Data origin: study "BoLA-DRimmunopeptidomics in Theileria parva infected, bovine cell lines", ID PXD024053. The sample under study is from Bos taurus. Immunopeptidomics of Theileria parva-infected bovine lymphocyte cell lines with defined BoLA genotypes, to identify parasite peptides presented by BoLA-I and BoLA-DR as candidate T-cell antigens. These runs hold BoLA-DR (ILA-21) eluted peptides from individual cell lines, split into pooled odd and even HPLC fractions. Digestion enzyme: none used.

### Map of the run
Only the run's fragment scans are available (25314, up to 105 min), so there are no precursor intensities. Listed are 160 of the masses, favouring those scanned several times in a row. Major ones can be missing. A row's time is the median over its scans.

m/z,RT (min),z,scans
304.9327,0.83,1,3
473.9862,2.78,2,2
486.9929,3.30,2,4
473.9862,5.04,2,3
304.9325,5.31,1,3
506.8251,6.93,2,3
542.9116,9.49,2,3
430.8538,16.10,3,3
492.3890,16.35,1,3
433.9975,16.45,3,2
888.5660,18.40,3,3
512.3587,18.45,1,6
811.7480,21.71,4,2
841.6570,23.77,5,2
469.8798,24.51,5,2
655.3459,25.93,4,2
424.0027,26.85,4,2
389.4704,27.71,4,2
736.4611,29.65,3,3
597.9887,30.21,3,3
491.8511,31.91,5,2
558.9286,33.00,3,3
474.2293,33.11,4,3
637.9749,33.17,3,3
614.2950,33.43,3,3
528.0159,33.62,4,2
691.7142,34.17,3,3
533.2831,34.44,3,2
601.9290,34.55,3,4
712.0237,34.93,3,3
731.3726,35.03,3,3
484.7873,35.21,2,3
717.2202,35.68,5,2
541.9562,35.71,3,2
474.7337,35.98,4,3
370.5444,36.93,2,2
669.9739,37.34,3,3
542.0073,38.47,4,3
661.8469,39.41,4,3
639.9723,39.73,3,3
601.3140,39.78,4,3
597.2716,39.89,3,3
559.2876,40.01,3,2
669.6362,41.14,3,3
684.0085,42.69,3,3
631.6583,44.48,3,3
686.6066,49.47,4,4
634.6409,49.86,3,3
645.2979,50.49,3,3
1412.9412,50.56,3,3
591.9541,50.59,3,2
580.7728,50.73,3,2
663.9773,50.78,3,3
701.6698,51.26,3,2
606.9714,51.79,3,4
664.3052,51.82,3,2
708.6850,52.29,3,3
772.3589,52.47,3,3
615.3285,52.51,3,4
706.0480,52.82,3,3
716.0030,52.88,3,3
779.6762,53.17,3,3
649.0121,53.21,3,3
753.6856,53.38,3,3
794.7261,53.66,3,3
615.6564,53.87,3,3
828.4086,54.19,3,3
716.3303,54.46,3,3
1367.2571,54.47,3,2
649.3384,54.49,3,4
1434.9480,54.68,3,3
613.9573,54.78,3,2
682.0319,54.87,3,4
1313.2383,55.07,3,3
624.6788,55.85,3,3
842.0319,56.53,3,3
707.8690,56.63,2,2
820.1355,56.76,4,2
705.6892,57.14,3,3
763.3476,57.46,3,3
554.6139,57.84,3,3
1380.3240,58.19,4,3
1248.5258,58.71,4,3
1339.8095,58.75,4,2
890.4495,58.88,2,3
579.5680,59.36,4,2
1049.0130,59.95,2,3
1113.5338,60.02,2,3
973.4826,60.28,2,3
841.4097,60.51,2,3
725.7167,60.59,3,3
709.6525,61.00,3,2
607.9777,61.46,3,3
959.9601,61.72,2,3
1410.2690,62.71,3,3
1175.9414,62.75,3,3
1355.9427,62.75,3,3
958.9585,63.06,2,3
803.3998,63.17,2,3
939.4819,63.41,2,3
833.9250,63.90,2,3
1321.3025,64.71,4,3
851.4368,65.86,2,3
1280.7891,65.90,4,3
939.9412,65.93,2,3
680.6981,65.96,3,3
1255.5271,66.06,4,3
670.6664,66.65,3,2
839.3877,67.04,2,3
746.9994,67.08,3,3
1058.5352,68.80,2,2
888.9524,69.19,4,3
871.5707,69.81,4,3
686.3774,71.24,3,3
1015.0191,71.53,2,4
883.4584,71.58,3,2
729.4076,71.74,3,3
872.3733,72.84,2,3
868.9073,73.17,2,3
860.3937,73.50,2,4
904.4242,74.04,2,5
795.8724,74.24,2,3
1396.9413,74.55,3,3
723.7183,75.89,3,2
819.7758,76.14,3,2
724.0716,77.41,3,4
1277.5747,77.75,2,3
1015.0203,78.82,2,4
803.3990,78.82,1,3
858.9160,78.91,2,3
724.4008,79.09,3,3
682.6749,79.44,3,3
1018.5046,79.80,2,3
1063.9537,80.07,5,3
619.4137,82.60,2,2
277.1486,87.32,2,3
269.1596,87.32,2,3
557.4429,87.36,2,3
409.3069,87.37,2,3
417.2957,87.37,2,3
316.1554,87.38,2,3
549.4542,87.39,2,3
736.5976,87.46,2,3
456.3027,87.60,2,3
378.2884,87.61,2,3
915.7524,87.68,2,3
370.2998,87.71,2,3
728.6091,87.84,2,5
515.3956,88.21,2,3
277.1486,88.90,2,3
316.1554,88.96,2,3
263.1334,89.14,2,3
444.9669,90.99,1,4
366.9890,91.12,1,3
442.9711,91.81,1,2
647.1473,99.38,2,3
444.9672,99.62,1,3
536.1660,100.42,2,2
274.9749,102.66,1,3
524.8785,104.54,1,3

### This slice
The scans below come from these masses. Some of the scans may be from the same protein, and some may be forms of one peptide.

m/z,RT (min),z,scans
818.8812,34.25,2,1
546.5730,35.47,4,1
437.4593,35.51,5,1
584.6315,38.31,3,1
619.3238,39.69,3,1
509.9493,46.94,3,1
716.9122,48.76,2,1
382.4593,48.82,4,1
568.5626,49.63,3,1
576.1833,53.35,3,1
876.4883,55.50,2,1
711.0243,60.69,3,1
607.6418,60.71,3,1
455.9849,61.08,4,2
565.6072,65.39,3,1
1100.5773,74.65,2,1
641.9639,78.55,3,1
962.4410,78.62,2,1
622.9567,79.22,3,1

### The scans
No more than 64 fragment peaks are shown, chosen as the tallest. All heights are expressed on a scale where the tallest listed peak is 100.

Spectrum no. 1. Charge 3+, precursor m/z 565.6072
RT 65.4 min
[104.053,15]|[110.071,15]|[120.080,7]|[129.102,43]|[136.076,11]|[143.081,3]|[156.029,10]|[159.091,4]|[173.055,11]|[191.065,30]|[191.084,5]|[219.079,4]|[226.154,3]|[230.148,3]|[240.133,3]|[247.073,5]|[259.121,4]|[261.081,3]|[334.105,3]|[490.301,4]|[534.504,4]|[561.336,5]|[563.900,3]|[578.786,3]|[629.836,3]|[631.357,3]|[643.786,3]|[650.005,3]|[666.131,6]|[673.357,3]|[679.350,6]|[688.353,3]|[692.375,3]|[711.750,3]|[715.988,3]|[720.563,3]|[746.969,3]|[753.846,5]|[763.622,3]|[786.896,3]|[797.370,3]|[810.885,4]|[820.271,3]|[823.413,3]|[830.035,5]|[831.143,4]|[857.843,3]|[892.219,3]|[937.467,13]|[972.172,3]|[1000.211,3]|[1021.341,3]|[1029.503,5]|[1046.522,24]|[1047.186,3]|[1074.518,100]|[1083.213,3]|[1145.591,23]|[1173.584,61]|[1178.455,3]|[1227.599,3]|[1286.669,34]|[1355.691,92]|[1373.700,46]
Sequence: KTFLAMMNHVLSMDG
Probability correct: 99%
Source protein: Phosphatidylinositol-3-phosphatase SAC1 (SACM1L, A6QL88)
Peak labels: 1074.518 = b9, 1355.691 = b12-H2O, 1173.584 = b10, 1373.700 = b12, 1286.669 = b11, 191.065 = y2, 1046.522 = a9, 1145.591 = a10, 104.053 = immonium M, 110.071 = immonium H, 937.467 = b8, 173.055 = y2-H2O, 120.080 = immonium F, 247.073 = internal MD, 561.336 = b5, 191.084 = internal SM-CO, 490.301 = b4, 219.079 = internal SM, 230.148 = b2, 578.786 = b10-NH3++, 692.375 = b6, 823.413 = b7, 334.105 = internal SMD

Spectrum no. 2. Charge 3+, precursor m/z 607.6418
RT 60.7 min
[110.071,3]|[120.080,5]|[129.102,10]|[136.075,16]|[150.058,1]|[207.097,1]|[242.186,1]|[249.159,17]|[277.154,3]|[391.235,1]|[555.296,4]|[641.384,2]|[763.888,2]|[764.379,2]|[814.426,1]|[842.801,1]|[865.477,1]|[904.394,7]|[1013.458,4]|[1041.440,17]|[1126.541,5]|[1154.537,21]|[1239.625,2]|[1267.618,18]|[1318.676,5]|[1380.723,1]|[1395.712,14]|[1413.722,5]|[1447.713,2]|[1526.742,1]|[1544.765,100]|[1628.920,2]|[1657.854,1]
Sequence: YLPEFRGAMDHLLKM
Probability correct: 99%
Source protein: Prostaglandin reductase-3 (PTGR3, Q24K16)
Peak labels: 1544.765 = y13, 249.159 = a2, 136.075 = immonium Y, 120.080 = immonium F, 1318.676 = y11, 277.154 = b2, 110.071 = immonium H, 764.379 = y13-NH3++, 1447.713 = y12, 641.384 = y5, 391.235 = y3, 1657.854 = y14, 242.186 = internal LK, 1526.742 = b13-NH3, 150.058 = y1

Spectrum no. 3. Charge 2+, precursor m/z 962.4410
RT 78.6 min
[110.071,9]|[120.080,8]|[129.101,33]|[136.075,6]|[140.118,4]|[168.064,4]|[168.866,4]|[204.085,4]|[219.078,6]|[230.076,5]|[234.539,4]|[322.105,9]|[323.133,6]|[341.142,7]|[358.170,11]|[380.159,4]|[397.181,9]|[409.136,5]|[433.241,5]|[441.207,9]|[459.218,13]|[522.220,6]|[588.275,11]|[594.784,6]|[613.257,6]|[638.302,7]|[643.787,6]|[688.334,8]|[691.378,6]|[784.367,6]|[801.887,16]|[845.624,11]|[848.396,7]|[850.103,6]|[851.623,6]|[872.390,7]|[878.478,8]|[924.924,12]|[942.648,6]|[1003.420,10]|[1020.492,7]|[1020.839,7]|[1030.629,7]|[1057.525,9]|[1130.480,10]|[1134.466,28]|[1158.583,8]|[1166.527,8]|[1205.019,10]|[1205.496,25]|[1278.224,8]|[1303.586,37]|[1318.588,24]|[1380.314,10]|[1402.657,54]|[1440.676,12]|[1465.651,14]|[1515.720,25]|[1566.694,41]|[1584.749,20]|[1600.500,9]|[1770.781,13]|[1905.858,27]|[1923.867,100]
Compared with scan 1, the neutral mass is about 229.07 Da heavier. Moved by the same mass: scan 1's b2 to 459.218 (b4 here), b8 to 1166.527 (b10 here), b9 to 1303.586 (b11 here), b10 to 1402.657 (b12 here), b11 to 1515.720 (b13 here).
Sequence: DNKTFLAMMNHVLSMDG
Probability correct: 99%
Source protein: Phosphatidylinositol-3-phosphatase SAC1 (SACM1L, A6QL88)
Peak labels: 1923.867 = parent, 1402.657 = b12, 1566.694 = y14, 1303.586 = b11, 1134.466 = y10, 1515.720 = b13, 1205.496 = y11, 1318.588 = y12, 1584.749 = b14-H2O, 801.887 = b14++, 1465.651 = y13, 459.218 = b4, 924.924 = b16++, 588.275 = b5-H2O, 358.170 = b3, 1003.420 = y9, 441.207 = b4-H2O, 110.071 = immonium H, 322.105 = y3, 120.080 = immonium F, 1166.527 = b10, 341.142 = b3-NH3, 872.390 = y8, 219.078 = internal SM, 643.787 = b11-NH3++, 522.220 = y5, 409.136 = y4, 230.076 = b2, 433.241 = internal TFLA

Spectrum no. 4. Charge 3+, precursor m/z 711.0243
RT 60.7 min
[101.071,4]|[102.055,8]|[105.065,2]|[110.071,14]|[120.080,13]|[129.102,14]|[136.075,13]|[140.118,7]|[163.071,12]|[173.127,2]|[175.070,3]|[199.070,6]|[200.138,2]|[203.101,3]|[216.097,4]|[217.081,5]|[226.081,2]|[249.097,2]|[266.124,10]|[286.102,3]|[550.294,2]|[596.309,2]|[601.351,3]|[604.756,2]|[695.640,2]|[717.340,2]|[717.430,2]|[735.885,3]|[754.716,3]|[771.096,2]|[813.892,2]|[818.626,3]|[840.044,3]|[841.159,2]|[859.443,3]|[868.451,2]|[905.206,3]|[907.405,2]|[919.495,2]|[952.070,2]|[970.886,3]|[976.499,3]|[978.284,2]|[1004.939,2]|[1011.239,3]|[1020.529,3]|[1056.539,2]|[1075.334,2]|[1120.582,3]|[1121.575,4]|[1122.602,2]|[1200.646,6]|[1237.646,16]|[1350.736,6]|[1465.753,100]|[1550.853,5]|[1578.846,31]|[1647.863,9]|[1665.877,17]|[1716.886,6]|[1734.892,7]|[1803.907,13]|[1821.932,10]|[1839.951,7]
Sequence: HQPKILYLEDLDLSSSESG
Probability correct: 99%
Source protein: Family with sequence similarity 171 member B (FAM171B, A0A3Q1MIA3)
Peak labels: 1465.753 = b12, 1578.846 = b13, 1665.877 = b14, 1237.646 = b10, 110.071 = immonium H, 136.075 = immonium Y, 163.071 = y2, 266.124 = b2, 1821.932 = b16-H2O, 1647.863 = b14-H2O, 102.055 = immonium E, 1839.951 = b16, 1734.892 = b15-H2O, 1350.736 = b11, 199.070 = internal SE-H2O, 1550.853 = a13, 217.081 = internal SE, 101.071 = immonium Q, 175.070 = internal SS, 868.451 = b15-NH3++, 249.097 = b2-NH3

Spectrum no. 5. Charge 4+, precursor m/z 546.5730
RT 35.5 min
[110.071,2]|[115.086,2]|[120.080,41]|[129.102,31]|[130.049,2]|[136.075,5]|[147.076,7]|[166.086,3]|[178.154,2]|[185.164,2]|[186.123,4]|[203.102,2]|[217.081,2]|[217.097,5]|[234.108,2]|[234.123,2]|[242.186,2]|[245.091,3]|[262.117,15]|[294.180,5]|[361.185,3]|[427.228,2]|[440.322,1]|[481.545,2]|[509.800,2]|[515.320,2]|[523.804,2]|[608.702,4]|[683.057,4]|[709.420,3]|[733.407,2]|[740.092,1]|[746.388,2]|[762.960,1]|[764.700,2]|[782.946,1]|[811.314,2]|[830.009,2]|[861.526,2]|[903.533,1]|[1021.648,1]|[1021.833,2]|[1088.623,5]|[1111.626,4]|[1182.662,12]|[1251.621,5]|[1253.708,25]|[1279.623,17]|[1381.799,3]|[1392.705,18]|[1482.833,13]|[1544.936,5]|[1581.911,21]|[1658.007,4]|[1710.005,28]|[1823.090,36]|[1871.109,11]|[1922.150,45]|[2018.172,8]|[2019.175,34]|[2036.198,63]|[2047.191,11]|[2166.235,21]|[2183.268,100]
Sequence: FNVLKVTKAAGTKKQFQKF
Probability correct: 99%
Source protein: Small ribosomal subunit protein uS17 (RPS11, Q3T0V4)
Peak labels: 2183.268 = parent, 2036.198 = y18, 1922.150 = y17, 120.080 = immonium F, 1823.090 = y16, 2019.175 = y18-NH3, 1710.005 = y15, 1253.708 = y11, 1581.911 = y14, 262.117 = b2, 1482.833 = y13, 1182.662 = y10, 2018.172 = b18, 294.180 = y2, 1111.626 = y9, 361.185 = b3, 245.091 = b2-NH3, 166.086 = y1, 1381.799 = y12, 234.123 = a2, 242.186 = internal LK, 733.407 = y13-NH3++, 903.533 = y16-NH3++, 440.322 = internal VLKV, 782.946 = y14-NH3++

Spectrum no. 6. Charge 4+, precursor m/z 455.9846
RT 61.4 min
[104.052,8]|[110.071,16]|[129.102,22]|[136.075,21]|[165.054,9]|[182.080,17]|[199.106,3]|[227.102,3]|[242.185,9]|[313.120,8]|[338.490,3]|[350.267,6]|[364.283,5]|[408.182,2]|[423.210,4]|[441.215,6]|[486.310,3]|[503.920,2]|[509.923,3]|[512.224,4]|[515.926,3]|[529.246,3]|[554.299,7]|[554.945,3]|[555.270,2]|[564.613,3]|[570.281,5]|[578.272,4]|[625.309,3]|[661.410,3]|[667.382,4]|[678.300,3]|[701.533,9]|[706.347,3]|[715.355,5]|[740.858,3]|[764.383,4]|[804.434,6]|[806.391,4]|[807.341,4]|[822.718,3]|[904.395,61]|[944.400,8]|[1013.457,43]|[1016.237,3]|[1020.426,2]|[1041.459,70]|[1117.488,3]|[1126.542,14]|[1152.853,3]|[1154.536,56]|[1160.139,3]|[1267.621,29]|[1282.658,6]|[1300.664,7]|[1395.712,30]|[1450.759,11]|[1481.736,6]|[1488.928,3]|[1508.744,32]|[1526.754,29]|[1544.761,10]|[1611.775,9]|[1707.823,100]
Sequence: LPEFRGAMDHLLKMY
Probability correct: 99%
Source protein: Prostaglandin reductase-3 (PTGR3, Q24K16)
Peak labels: 1707.823 = y14, 1154.536 = b10, 1267.621 = b11, 136.075 = immonium Y, 182.080 = y1, 110.071 = immonium H, 1126.542 = a10, 313.120 = y2, 104.052 = immonium M, 554.299 = y4, 1481.736 = y12, 441.215 = y3, 804.434 = y6, 423.210 = b11+++, 667.382 = y5, 486.310 = internal LLKM, 625.309 = b11-H2O++

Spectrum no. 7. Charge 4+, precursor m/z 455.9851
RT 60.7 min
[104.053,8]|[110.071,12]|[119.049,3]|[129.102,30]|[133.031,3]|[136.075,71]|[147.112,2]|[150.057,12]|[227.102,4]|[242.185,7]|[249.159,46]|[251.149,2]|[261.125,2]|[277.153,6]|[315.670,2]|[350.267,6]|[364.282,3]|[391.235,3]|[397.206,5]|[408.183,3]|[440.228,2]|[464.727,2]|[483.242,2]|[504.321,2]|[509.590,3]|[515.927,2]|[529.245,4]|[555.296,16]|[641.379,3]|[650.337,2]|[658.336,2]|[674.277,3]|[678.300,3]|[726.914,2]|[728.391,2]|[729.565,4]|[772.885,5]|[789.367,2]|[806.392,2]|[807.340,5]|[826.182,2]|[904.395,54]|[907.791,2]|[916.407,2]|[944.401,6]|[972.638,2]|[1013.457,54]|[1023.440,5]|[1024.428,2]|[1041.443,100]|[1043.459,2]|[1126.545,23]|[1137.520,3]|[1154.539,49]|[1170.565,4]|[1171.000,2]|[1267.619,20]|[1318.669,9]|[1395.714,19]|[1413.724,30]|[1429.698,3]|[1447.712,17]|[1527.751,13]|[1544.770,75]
Same neutral mass as scan 2, in a different charge state and at about the same time. Shared peaks include scan 2's b2, y1, y3, y5, y11, y12 and y13.
Sequence: YLPEFRGAMDHLLKM
Probability correct: 99%
Source protein: Prostaglandin reductase-3 (PTGR3, Q24K16)
Peak labels: 1544.770 = y13, 136.075 = immonium Y, 249.159 = a2, 1447.712 = y12, 1527.751 = y13-NH3, 110.071 = immonium H, 150.057 = y1, 1318.669 = y11, 104.053 = immonium M, 277.153 = b2, 772.885 = y13++, 641.379 = y5, 391.235 = y3, 1429.698 = y12-H2O, 261.125 = y2-NH3, 504.321 = y4, 483.242 = y12+++, 440.228 = y11+++

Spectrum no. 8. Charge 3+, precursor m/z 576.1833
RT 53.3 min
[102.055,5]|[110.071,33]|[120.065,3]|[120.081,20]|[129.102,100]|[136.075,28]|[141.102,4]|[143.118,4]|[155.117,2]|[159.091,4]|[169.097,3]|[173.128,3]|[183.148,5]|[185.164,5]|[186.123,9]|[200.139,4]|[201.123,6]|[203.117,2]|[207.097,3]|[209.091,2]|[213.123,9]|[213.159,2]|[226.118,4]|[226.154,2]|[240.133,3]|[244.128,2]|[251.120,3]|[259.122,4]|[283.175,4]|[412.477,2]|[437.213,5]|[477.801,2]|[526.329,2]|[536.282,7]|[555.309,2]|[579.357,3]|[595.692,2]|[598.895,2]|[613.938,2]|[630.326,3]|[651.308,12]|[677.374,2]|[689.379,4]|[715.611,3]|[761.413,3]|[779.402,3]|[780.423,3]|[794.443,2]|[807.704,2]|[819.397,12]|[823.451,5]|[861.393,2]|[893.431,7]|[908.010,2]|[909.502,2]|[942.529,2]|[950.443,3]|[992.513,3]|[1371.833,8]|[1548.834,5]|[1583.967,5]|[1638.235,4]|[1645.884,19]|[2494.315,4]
Sequence: none found

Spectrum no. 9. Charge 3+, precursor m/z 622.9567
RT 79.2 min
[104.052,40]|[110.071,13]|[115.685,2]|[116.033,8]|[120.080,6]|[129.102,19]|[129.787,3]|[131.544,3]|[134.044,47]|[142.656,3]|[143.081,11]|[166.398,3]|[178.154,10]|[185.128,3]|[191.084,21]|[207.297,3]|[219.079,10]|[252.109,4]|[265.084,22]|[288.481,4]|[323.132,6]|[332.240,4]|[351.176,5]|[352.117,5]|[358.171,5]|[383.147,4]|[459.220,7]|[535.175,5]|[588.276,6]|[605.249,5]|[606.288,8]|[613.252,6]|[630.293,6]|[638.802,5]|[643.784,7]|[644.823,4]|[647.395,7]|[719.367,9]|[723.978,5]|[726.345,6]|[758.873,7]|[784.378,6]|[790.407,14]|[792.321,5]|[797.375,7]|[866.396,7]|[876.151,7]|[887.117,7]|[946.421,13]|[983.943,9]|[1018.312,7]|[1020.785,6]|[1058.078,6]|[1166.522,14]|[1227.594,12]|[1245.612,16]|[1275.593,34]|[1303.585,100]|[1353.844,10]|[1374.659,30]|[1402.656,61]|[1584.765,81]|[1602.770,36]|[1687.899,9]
Relative to scan 3, the neutral mass is about 57.02 Da lighter. The peaks in common include scan 3's b3, b4, b10, b11 and b12. Moved by the same mass: that scan's y3 to 265.084 (y2 here), y4 to 352.117 (y3 here), y9 to 946.421 (y8 here).
Sequence: DNKTFLAMMNHVLSMD
Probability correct: 99%
Source protein: Phosphatidylinositol-3-phosphatase SAC1 (SACM1L, A6QL88)
Peak labels: 1303.585 = b11, 1584.765 = b14-H2O, 1402.656 = b12, 134.044 = y1, 104.052 = immonium M, 1602.770 = b14, 1275.593 = a11, 1374.659 = a12, 265.084 = y2, 191.084 = internal SM-CO, 1166.522 = b10, 790.407 = b7, 946.421 = y8, 110.071 = immonium H, 219.079 = internal SM, 719.367 = b6, 116.033 = y1-H2O, 606.288 = b5, 643.784 = b11-NH3++, 459.220 = b4, 120.080 = immonium F, 588.276 = b5-H2O, 358.171 = b3, 352.117 = y3, 351.176 = internal NHV, 383.147 = internal MNH, 252.109 = internal NH, 185.128 = internal LA

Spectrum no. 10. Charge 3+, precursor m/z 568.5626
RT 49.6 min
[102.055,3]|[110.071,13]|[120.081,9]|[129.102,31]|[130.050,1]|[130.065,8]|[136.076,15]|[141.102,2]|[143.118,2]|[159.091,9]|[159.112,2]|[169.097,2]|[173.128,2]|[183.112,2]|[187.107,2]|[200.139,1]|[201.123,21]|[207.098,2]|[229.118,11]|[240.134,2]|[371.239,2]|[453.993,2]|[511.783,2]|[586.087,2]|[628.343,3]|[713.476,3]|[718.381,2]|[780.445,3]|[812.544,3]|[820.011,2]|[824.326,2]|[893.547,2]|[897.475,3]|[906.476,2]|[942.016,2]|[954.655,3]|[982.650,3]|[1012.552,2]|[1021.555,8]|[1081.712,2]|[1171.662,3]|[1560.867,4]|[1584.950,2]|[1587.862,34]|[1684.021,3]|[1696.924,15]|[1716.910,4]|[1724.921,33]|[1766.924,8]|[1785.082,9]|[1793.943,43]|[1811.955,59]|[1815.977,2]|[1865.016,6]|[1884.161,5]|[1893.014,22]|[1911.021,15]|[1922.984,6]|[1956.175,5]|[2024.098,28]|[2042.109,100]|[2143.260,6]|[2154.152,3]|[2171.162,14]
Sequence: no peptide assigned

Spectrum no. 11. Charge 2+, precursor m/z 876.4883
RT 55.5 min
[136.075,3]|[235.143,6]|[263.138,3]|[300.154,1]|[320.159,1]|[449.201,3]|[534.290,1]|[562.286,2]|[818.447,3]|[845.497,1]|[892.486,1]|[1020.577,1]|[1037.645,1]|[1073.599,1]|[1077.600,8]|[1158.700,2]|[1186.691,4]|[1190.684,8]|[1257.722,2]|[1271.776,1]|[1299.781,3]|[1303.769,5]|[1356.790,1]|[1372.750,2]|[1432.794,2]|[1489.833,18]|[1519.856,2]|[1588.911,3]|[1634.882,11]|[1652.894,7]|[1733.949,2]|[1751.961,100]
Sequence: YVGEIIGKRGIIGYDV
Probability correct: 99%
Source protein: ATP synthase F(0) complex subunit g, mitochondrial (ATP5MG, Q28852)
Peak labels: 1751.961 = parent, 1489.833 = y14, 1634.882 = b15, 1190.684 = y11, 1077.600 = y10, 235.143 = a2, 1303.769 = y12, 1186.691 = b11, 1299.781 = b12, 449.201 = b4, 1588.911 = y15, 136.075 = immonium Y, 263.138 = b2, 1519.856 = b14, 562.286 = b5, 1158.700 = a11, 1356.790 = b13, 892.486 = y8, 1073.599 = b10, 320.159 = b3, 300.154 = internal GEI, 1020.577 = y9, 534.290 = a5, 1271.776 = a12

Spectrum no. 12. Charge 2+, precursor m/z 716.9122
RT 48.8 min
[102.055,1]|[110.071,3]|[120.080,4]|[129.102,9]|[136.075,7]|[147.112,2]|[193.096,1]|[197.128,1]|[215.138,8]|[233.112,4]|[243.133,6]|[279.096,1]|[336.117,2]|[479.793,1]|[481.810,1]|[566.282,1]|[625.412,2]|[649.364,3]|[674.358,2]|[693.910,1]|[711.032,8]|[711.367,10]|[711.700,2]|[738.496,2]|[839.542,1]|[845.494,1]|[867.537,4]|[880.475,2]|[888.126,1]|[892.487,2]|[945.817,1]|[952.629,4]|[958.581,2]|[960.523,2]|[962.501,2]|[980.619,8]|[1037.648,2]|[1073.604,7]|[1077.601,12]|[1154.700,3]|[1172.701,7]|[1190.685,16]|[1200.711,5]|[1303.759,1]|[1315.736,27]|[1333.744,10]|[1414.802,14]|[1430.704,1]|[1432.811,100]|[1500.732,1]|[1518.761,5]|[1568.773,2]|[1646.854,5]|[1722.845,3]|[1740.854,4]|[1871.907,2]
Against scan 11, the neutral mass is about 319.15 Da lighter. Shared peaks include that scan's y8, y10, y11 and y12. Moved by the same mass: scan 11's b5 to 243.133 (b2 here), b11 to 867.537 (b8 here), b12 to 980.619 (b9 here), b13 to 1037.648 (b10 here), b14 to 1200.711 (b11 here).
Sequence: EIIGKRGIIGYDV
Probability correct: 99%
Source protein: ATP synthase F(0) complex subunit g, mitochondrial (ATP5MG, Q28852)
Peak labels: 1432.811 = parent, 1315.736 = b12, 1190.685 = y11, 1077.601 = y10, 215.138 = a2, 980.619 = b9, 136.075 = immonium Y, 243.133 = b2, 1200.711 = b11, 233.112 = y2, 867.537 = b8, 952.629 = a9, 649.364 = b12-H2O++, 1037.648 = b10, 336.117 = internal GYD, 892.487 = y8, 481.810 = b9-H2O++, 1303.759 = y12, 102.055 = a1, 839.542 = a8, 566.282 = y5

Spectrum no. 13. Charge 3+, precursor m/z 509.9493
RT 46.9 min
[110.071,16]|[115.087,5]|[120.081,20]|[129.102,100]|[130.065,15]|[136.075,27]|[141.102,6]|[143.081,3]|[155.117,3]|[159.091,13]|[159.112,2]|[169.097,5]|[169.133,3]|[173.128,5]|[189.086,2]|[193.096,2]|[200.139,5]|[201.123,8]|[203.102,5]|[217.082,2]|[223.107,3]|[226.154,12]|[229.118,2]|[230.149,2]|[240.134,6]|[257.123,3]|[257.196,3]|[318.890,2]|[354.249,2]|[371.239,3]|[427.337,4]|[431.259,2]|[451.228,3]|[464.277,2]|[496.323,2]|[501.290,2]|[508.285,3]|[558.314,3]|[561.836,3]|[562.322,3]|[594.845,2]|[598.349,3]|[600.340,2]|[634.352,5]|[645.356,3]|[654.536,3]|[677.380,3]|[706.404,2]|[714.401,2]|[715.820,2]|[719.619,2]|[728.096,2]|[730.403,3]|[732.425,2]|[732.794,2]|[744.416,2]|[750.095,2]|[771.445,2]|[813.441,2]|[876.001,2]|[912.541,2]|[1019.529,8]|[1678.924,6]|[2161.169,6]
Sequence: no peptide assigned

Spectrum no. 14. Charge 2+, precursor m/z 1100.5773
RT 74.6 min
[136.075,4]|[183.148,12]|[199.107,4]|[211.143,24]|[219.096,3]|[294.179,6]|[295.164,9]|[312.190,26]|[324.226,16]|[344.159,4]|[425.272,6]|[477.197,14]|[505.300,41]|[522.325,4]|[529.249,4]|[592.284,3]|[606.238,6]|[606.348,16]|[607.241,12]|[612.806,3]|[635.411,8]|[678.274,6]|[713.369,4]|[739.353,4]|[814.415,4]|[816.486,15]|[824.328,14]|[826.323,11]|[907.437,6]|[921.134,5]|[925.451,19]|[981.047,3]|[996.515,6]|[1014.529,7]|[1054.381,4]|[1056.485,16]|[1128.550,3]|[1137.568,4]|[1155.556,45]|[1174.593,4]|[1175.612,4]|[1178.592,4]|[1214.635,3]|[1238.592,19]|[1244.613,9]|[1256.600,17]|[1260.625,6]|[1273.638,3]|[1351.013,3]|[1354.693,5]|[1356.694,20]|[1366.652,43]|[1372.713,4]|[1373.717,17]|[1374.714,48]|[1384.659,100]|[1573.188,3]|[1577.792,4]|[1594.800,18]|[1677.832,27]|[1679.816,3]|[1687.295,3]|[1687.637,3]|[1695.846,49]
Sequence: APQGHTFSVMVTQPITPLLY
Probability correct: 99%
Source protein: Uncharacterized protein KIAA2013 homolog (Q2KHV9)
Peak labels: 1384.659 = b13, 1695.846 = b16, 1155.556 = b11, 1366.652 = b13-H2O, 505.300 = y4, 1677.832 = b16-H2O, 312.190 = internal PIT, 211.143 = internal PI, 1238.592 = b12-H2O, 925.451 = b9, 1594.800 = b15, 1256.600 = b12, 606.348 = y5, 324.226 = internal PLL, 1056.485 = b10, 816.486 = y7, 183.148 = internal PI-CO, 295.164 = y2, 635.411 = internal PITPLL, 294.179 = internal PIT-H2O, 907.437 = b9-H2O, 425.272 = internal ITPL, 199.107 = internal TP, 522.325 = internal PITPL, 739.353 = b7, 1577.792 = b15-NH3, 136.075 = immonium Y, 592.284 = b6

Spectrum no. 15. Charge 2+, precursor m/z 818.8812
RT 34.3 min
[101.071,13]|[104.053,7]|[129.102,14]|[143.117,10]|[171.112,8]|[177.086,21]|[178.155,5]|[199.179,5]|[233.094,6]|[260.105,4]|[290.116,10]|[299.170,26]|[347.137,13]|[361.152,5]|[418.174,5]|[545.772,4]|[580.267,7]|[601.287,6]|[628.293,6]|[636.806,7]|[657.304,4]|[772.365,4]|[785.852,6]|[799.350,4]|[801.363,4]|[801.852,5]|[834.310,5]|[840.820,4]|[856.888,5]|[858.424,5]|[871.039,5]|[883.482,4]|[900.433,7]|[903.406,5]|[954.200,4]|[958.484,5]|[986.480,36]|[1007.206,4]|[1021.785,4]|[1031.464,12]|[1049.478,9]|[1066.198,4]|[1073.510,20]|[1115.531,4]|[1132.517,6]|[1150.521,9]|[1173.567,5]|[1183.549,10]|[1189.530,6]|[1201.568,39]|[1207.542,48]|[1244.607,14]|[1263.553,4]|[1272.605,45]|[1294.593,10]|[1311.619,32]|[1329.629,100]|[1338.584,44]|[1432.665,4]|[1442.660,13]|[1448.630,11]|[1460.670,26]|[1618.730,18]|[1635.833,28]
Sequence: GLQMGTNRGASQAGMTG
Probability correct: 99%
Source protein: Transgelin-2 (TAGLN2, Q5E9F5)
Peak labels: 1329.629 = b14, 1207.542 = y13, 1272.605 = b13, 1338.584 = y14, 1201.568 = b12, 986.480 = b10, 1311.619 = b14-H2O, 299.170 = b3, 1460.670 = b15, 177.086 = y2, 1073.510 = b11, 1244.607 = a13, 347.137 = y4-H2O, 1442.660 = b15-H2O, 101.071 = immonium Q, 1031.464 = y11-H2O, 1448.630 = y15-H2O, 290.116 = y3-H2O, 1183.549 = b12-H2O, 143.117 = a2, 1049.478 = y11, 1150.521 = y12, 171.112 = b2, 636.806 = b13++, 104.053 = immonium M, 1132.517 = y12-H2O, 1189.530 = y13-H2O, 628.293 = b13-NH3++, 233.094 = internal MT, 601.287 = b12++, 1173.567 = a12, 361.152 = internal AGMT, 858.424 = b8, 418.174 = y5-H2O, 958.484 = a10, 1432.665 = a15, 260.105 = internal QM

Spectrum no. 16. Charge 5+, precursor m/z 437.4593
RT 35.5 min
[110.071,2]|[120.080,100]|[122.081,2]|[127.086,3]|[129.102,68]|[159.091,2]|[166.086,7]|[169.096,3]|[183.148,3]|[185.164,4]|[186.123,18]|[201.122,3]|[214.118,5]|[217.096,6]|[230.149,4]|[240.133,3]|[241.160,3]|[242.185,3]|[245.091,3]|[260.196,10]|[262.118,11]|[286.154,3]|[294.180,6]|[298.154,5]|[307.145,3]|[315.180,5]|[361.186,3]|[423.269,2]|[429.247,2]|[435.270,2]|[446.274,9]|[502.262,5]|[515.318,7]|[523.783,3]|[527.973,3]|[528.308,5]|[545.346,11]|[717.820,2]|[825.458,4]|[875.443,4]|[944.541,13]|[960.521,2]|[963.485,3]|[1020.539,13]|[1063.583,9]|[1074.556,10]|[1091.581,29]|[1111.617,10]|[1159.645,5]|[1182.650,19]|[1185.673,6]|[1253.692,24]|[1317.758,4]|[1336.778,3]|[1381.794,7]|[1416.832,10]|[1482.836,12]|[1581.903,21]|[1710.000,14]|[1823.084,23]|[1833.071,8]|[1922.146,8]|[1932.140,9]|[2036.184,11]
The same neutral mass as scan 5, in a different charge state and at about the same time. Shared peaks include scan 5's y11, y12, y13, y14, y15, y16, y17 and y18.
Sequence: FNVLKVTKAAGTKKQFQKF
Probability correct: 99%
Source protein: Small ribosomal subunit protein uS17 (RPS11, Q3T0V4)
Peak labels: 120.080 = immonium F, 1253.692 = y11, 1823.084 = y16, 1581.903 = y14, 1182.650 = y10, 186.123 = internal NV-CO, 1710.000 = y15, 1482.836 = y13, 262.118 = b2, 2036.184 = y18, 1111.617 = y9, 1922.146 = y17, 1381.794 = y12, 166.086 = y1, 294.180 = y2, 214.118 = internal NV, 528.308 = b10-NH3++, 230.149 = internal TK, 825.458 = y6, 242.185 = internal LK, 201.122 = internal VT, 245.091 = b2-NH3, 361.186 = b3, 527.973 = y14+++

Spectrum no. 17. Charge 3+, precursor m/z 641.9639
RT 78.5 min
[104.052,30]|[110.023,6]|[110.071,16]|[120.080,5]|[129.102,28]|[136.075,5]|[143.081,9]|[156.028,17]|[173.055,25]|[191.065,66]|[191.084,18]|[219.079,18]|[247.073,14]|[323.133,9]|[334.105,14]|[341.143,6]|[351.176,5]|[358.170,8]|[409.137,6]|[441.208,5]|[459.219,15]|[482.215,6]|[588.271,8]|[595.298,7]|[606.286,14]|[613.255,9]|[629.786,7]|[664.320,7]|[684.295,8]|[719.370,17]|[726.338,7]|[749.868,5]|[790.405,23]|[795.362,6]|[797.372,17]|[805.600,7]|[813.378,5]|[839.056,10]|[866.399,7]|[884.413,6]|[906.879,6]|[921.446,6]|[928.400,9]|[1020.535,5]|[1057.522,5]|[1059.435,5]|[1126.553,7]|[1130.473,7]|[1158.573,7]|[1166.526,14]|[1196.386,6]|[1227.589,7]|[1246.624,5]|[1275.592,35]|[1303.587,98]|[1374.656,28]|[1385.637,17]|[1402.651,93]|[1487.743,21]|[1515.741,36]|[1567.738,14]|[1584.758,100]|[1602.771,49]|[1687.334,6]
The same neutral mass as scan 3, in a different charge state and at about the same time. Shared peaks include scan 3's b3, b4, b10, b11, b12, b13 and y4.
Sequence: DNKTFLAMMNHVLSMDG
Probability correct: 99%
Source protein: Phosphatidylinositol-3-phosphatase SAC1 (SACM1L, A6QL88)
Peak labels: 1584.758 = b14-H2O, 1303.587 = b11, 1402.651 = b12, 191.065 = y2, 1602.771 = b14, 1515.741 = b13, 1275.592 = a11, 104.052 = immonium M, 1374.656 = a12, 173.055 = y2-H2O, 790.405 = b7, 1487.743 = a13, 219.079 = internal SM, 191.084 = internal SM-CO, 719.370 = b6, 1385.637 = b12-NH3, 110.071 = immonium H, 459.219 = b4, 606.286 = b5, 334.105 = internal SMD, 247.073 = internal MD, 1166.526 = b10, 588.271 = b5-H2O, 358.170 = b3, 921.446 = b8, 341.143 = b3-NH3, 482.215 = internal MNHV, 409.137 = y4, 120.080 = immonium F, 441.208 = b4-H2O, 351.176 = internal NHV

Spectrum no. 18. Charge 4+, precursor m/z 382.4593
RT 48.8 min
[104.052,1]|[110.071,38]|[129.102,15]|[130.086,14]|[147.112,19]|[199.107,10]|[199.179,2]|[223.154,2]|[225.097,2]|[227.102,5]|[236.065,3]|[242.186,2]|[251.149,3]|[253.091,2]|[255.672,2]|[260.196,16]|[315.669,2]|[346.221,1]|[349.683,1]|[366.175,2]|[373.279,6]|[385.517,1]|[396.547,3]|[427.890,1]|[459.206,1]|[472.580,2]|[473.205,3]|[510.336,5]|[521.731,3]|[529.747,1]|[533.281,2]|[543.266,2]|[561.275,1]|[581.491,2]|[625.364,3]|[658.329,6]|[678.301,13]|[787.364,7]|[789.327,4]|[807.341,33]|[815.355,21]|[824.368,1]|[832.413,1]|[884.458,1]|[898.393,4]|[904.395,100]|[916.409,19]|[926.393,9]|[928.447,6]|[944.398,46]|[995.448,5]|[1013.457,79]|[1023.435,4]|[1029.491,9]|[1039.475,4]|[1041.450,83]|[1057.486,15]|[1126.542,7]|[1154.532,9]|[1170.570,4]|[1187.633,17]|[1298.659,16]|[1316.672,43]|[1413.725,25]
Against scan 6, the neutral mass is about 294.10 Da lighter. The peaks in common include that scan's b10. Moved by the same mass: that scan's y3 to 147.112 (y1 here), y4 to 260.196 (y2 here), y5 to 373.279 (y3 here), y6 to 510.336 (y4 here), y12 to 1187.633 (y10 here).
Sequence: LPEFRGAMDHLLK
Probability correct: 99%
Source protein: Prostaglandin reductase-3 (PTGR3, Q24K16)
Peak labels: 1316.672 = y11, 110.071 = immonium H, 1413.725 = y12, 147.112 = y1, 1187.633 = y10, 1298.659 = y11-H2O, 260.196 = y2, 129.102 = y1-H2O, 130.086 = y1-NH3, 1154.532 = b10, 1126.542 = a10, 658.329 = internal PEFRGA, 373.279 = y3, 510.336 = y4, 396.547 = y10+++, 625.364 = y5, 242.186 = y2-H2O, 255.672 = y4++, 366.175 = internal DHL, 104.052 = immonium M, 385.517 = b10+++, 884.458 = y8

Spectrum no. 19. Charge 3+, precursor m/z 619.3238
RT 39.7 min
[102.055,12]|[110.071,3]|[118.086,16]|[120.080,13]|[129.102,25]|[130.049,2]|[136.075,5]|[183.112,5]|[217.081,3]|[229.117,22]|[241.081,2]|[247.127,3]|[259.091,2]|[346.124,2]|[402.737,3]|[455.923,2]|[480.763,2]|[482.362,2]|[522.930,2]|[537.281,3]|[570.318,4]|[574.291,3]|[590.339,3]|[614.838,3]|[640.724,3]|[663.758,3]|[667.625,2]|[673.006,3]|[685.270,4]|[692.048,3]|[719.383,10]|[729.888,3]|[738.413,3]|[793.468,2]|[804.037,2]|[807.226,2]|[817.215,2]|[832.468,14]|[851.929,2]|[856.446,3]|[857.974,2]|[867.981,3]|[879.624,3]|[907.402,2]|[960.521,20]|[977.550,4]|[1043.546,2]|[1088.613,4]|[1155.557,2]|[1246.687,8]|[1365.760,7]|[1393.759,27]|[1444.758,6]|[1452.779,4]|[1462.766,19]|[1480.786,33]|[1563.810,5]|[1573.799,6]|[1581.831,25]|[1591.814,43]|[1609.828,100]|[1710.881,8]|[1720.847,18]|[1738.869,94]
Sequence: SKRAFELQKSAFSEEV
Probability correct: 99%
Source protein: Flotillin-2 (FLOT2, A6QLR4)
Peak labels: 1609.828 = b14, 1738.869 = b15, 1591.814 = b14-H2O, 1480.786 = b13, 1393.759 = b12, 1581.831 = a14, 229.117 = y2-H2O, 960.521 = b8, 1462.766 = b13-H2O, 1720.847 = b15-H2O, 118.086 = y1, 832.468 = b7, 120.080 = immonium F, 102.055 = immonium E, 719.383 = b6, 1246.687 = b11, 1710.881 = a15, 1365.760 = a12, 1088.613 = b9, 247.127 = y2, 590.339 = b5, 217.081 = internal SE, 614.838 = b11-H2O++, 241.081 = internal EE-H2O, 259.091 = internal EE, 480.763 = b8++, 346.124 = internal SEE

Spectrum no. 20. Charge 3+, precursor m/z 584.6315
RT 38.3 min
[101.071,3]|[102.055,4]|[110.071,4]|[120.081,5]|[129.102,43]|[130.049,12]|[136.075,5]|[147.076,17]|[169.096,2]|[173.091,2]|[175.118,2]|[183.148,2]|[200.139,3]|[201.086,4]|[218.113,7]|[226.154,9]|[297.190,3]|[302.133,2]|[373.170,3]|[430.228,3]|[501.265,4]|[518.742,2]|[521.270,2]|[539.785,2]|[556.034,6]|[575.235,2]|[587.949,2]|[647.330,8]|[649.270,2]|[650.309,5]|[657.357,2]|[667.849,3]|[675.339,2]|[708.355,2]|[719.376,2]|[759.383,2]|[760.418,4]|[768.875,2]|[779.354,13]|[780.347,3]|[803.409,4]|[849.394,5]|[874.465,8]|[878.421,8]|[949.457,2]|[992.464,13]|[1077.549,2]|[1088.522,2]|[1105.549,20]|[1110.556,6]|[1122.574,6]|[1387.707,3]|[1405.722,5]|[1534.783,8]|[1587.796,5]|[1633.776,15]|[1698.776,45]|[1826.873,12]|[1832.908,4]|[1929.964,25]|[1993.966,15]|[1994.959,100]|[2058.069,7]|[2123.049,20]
Sequence: KSAFSEEVNIKTAEAQ
Probability correct: 99%
Source protein: Flotillin-2 (FLOT2, A6QLR4)
Peak labels: 1105.549 = b10, 147.076 = y1, 779.354 = b7, 992.464 = b9, 130.049 = y1-NH3, 1534.783 = b14, 878.421 = b8, 874.465 = y8, 647.330 = y6, 218.113 = y2, 1405.722 = b13, 120.081 = immonium F, 1587.796 = b15-H2O, 650.309 = b6, 803.409 = b15++, 760.418 = y7, 201.086 = y2-NH3, 102.055 = immonium E, 1387.707 = b13-H2O, 430.228 = internal KTAE, 667.849 = b12++, 373.170 = internal TAEA, 101.071 = immonium Q, 768.875 = y14++, 1088.522 = b10-NH3, 302.133 = internal TAE, 1077.549 = a10, 521.270 = b5

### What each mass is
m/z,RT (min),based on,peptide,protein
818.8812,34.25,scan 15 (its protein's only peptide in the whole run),GLQMGTNRGASQAGMTG,TAGLN2 (rests on one peptide)
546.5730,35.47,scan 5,FNVLKVTKAAGTKKQFQKF,RPS11
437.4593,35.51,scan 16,FNVLKVTKAAGTKKQFQKF,RPS11
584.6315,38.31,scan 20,KSAFSEEVNIKTAEAQ,FLOT2
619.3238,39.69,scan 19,SKRAFELQKSAFSEEV,FLOT2
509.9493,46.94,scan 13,unassigned,-
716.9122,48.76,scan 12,EIIGKRGIIGYDV,ATP5MG
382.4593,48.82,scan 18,LPEFRGAMDHLLK,PTGR3
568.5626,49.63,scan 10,unassigned,-
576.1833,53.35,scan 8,unassigned,-
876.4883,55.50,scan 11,YVGEIIGKRGIIGYDV,ATP5MG
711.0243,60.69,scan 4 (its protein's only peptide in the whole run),HQPKILYLEDLDLSSSESG,FAM171B (rests on one peptide)
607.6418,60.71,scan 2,YLPEFRGAMDHLLKM,PTGR3
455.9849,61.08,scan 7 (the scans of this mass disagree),YLPEFRGAMDHLLKM,PTGR3
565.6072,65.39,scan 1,KTFLAMMNHVLSMDG,SACM1L
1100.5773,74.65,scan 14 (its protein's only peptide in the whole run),APQGHTFSVMVTQPITPLLY,Uncharacterized protein KIAA2013 homolog (Q2KHV9) (rests on one peptide)
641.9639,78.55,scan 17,DNKTFLAMMNHVLSMDG,SACM1L
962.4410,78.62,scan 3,DNKTFLAMMNHVLSMDG,SACM1L
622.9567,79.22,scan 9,DNKTFLAMMNHVLSMD,SACM1L

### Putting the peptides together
- Scans 1, 3, 9 and 17: 3 peptides of Phosphatidylinositol-3-phosphatase SAC1 (SACM1L, A6QL88). These scans cover residues 114-130 of its 587 residues.
- Scans 2, 6, 7 and 18: 3 peptides of Prostaglandin reductase-3 (PTGR3, Q24K16). These scans cover residues 308-323 of its 377 residues.
- Scans 11 and 12: 2 peptides of ATP synthase F(0) complex subunit g, mitochondrial (ATP5MG, Q28852). These scans cover residues 88-103 of its 103 residues.
- Scans 19 and 20: 2 peptides of Flotillin-2 (FLOT2, A6QLR4). These scans cover residues 215-238 of its 428 residues.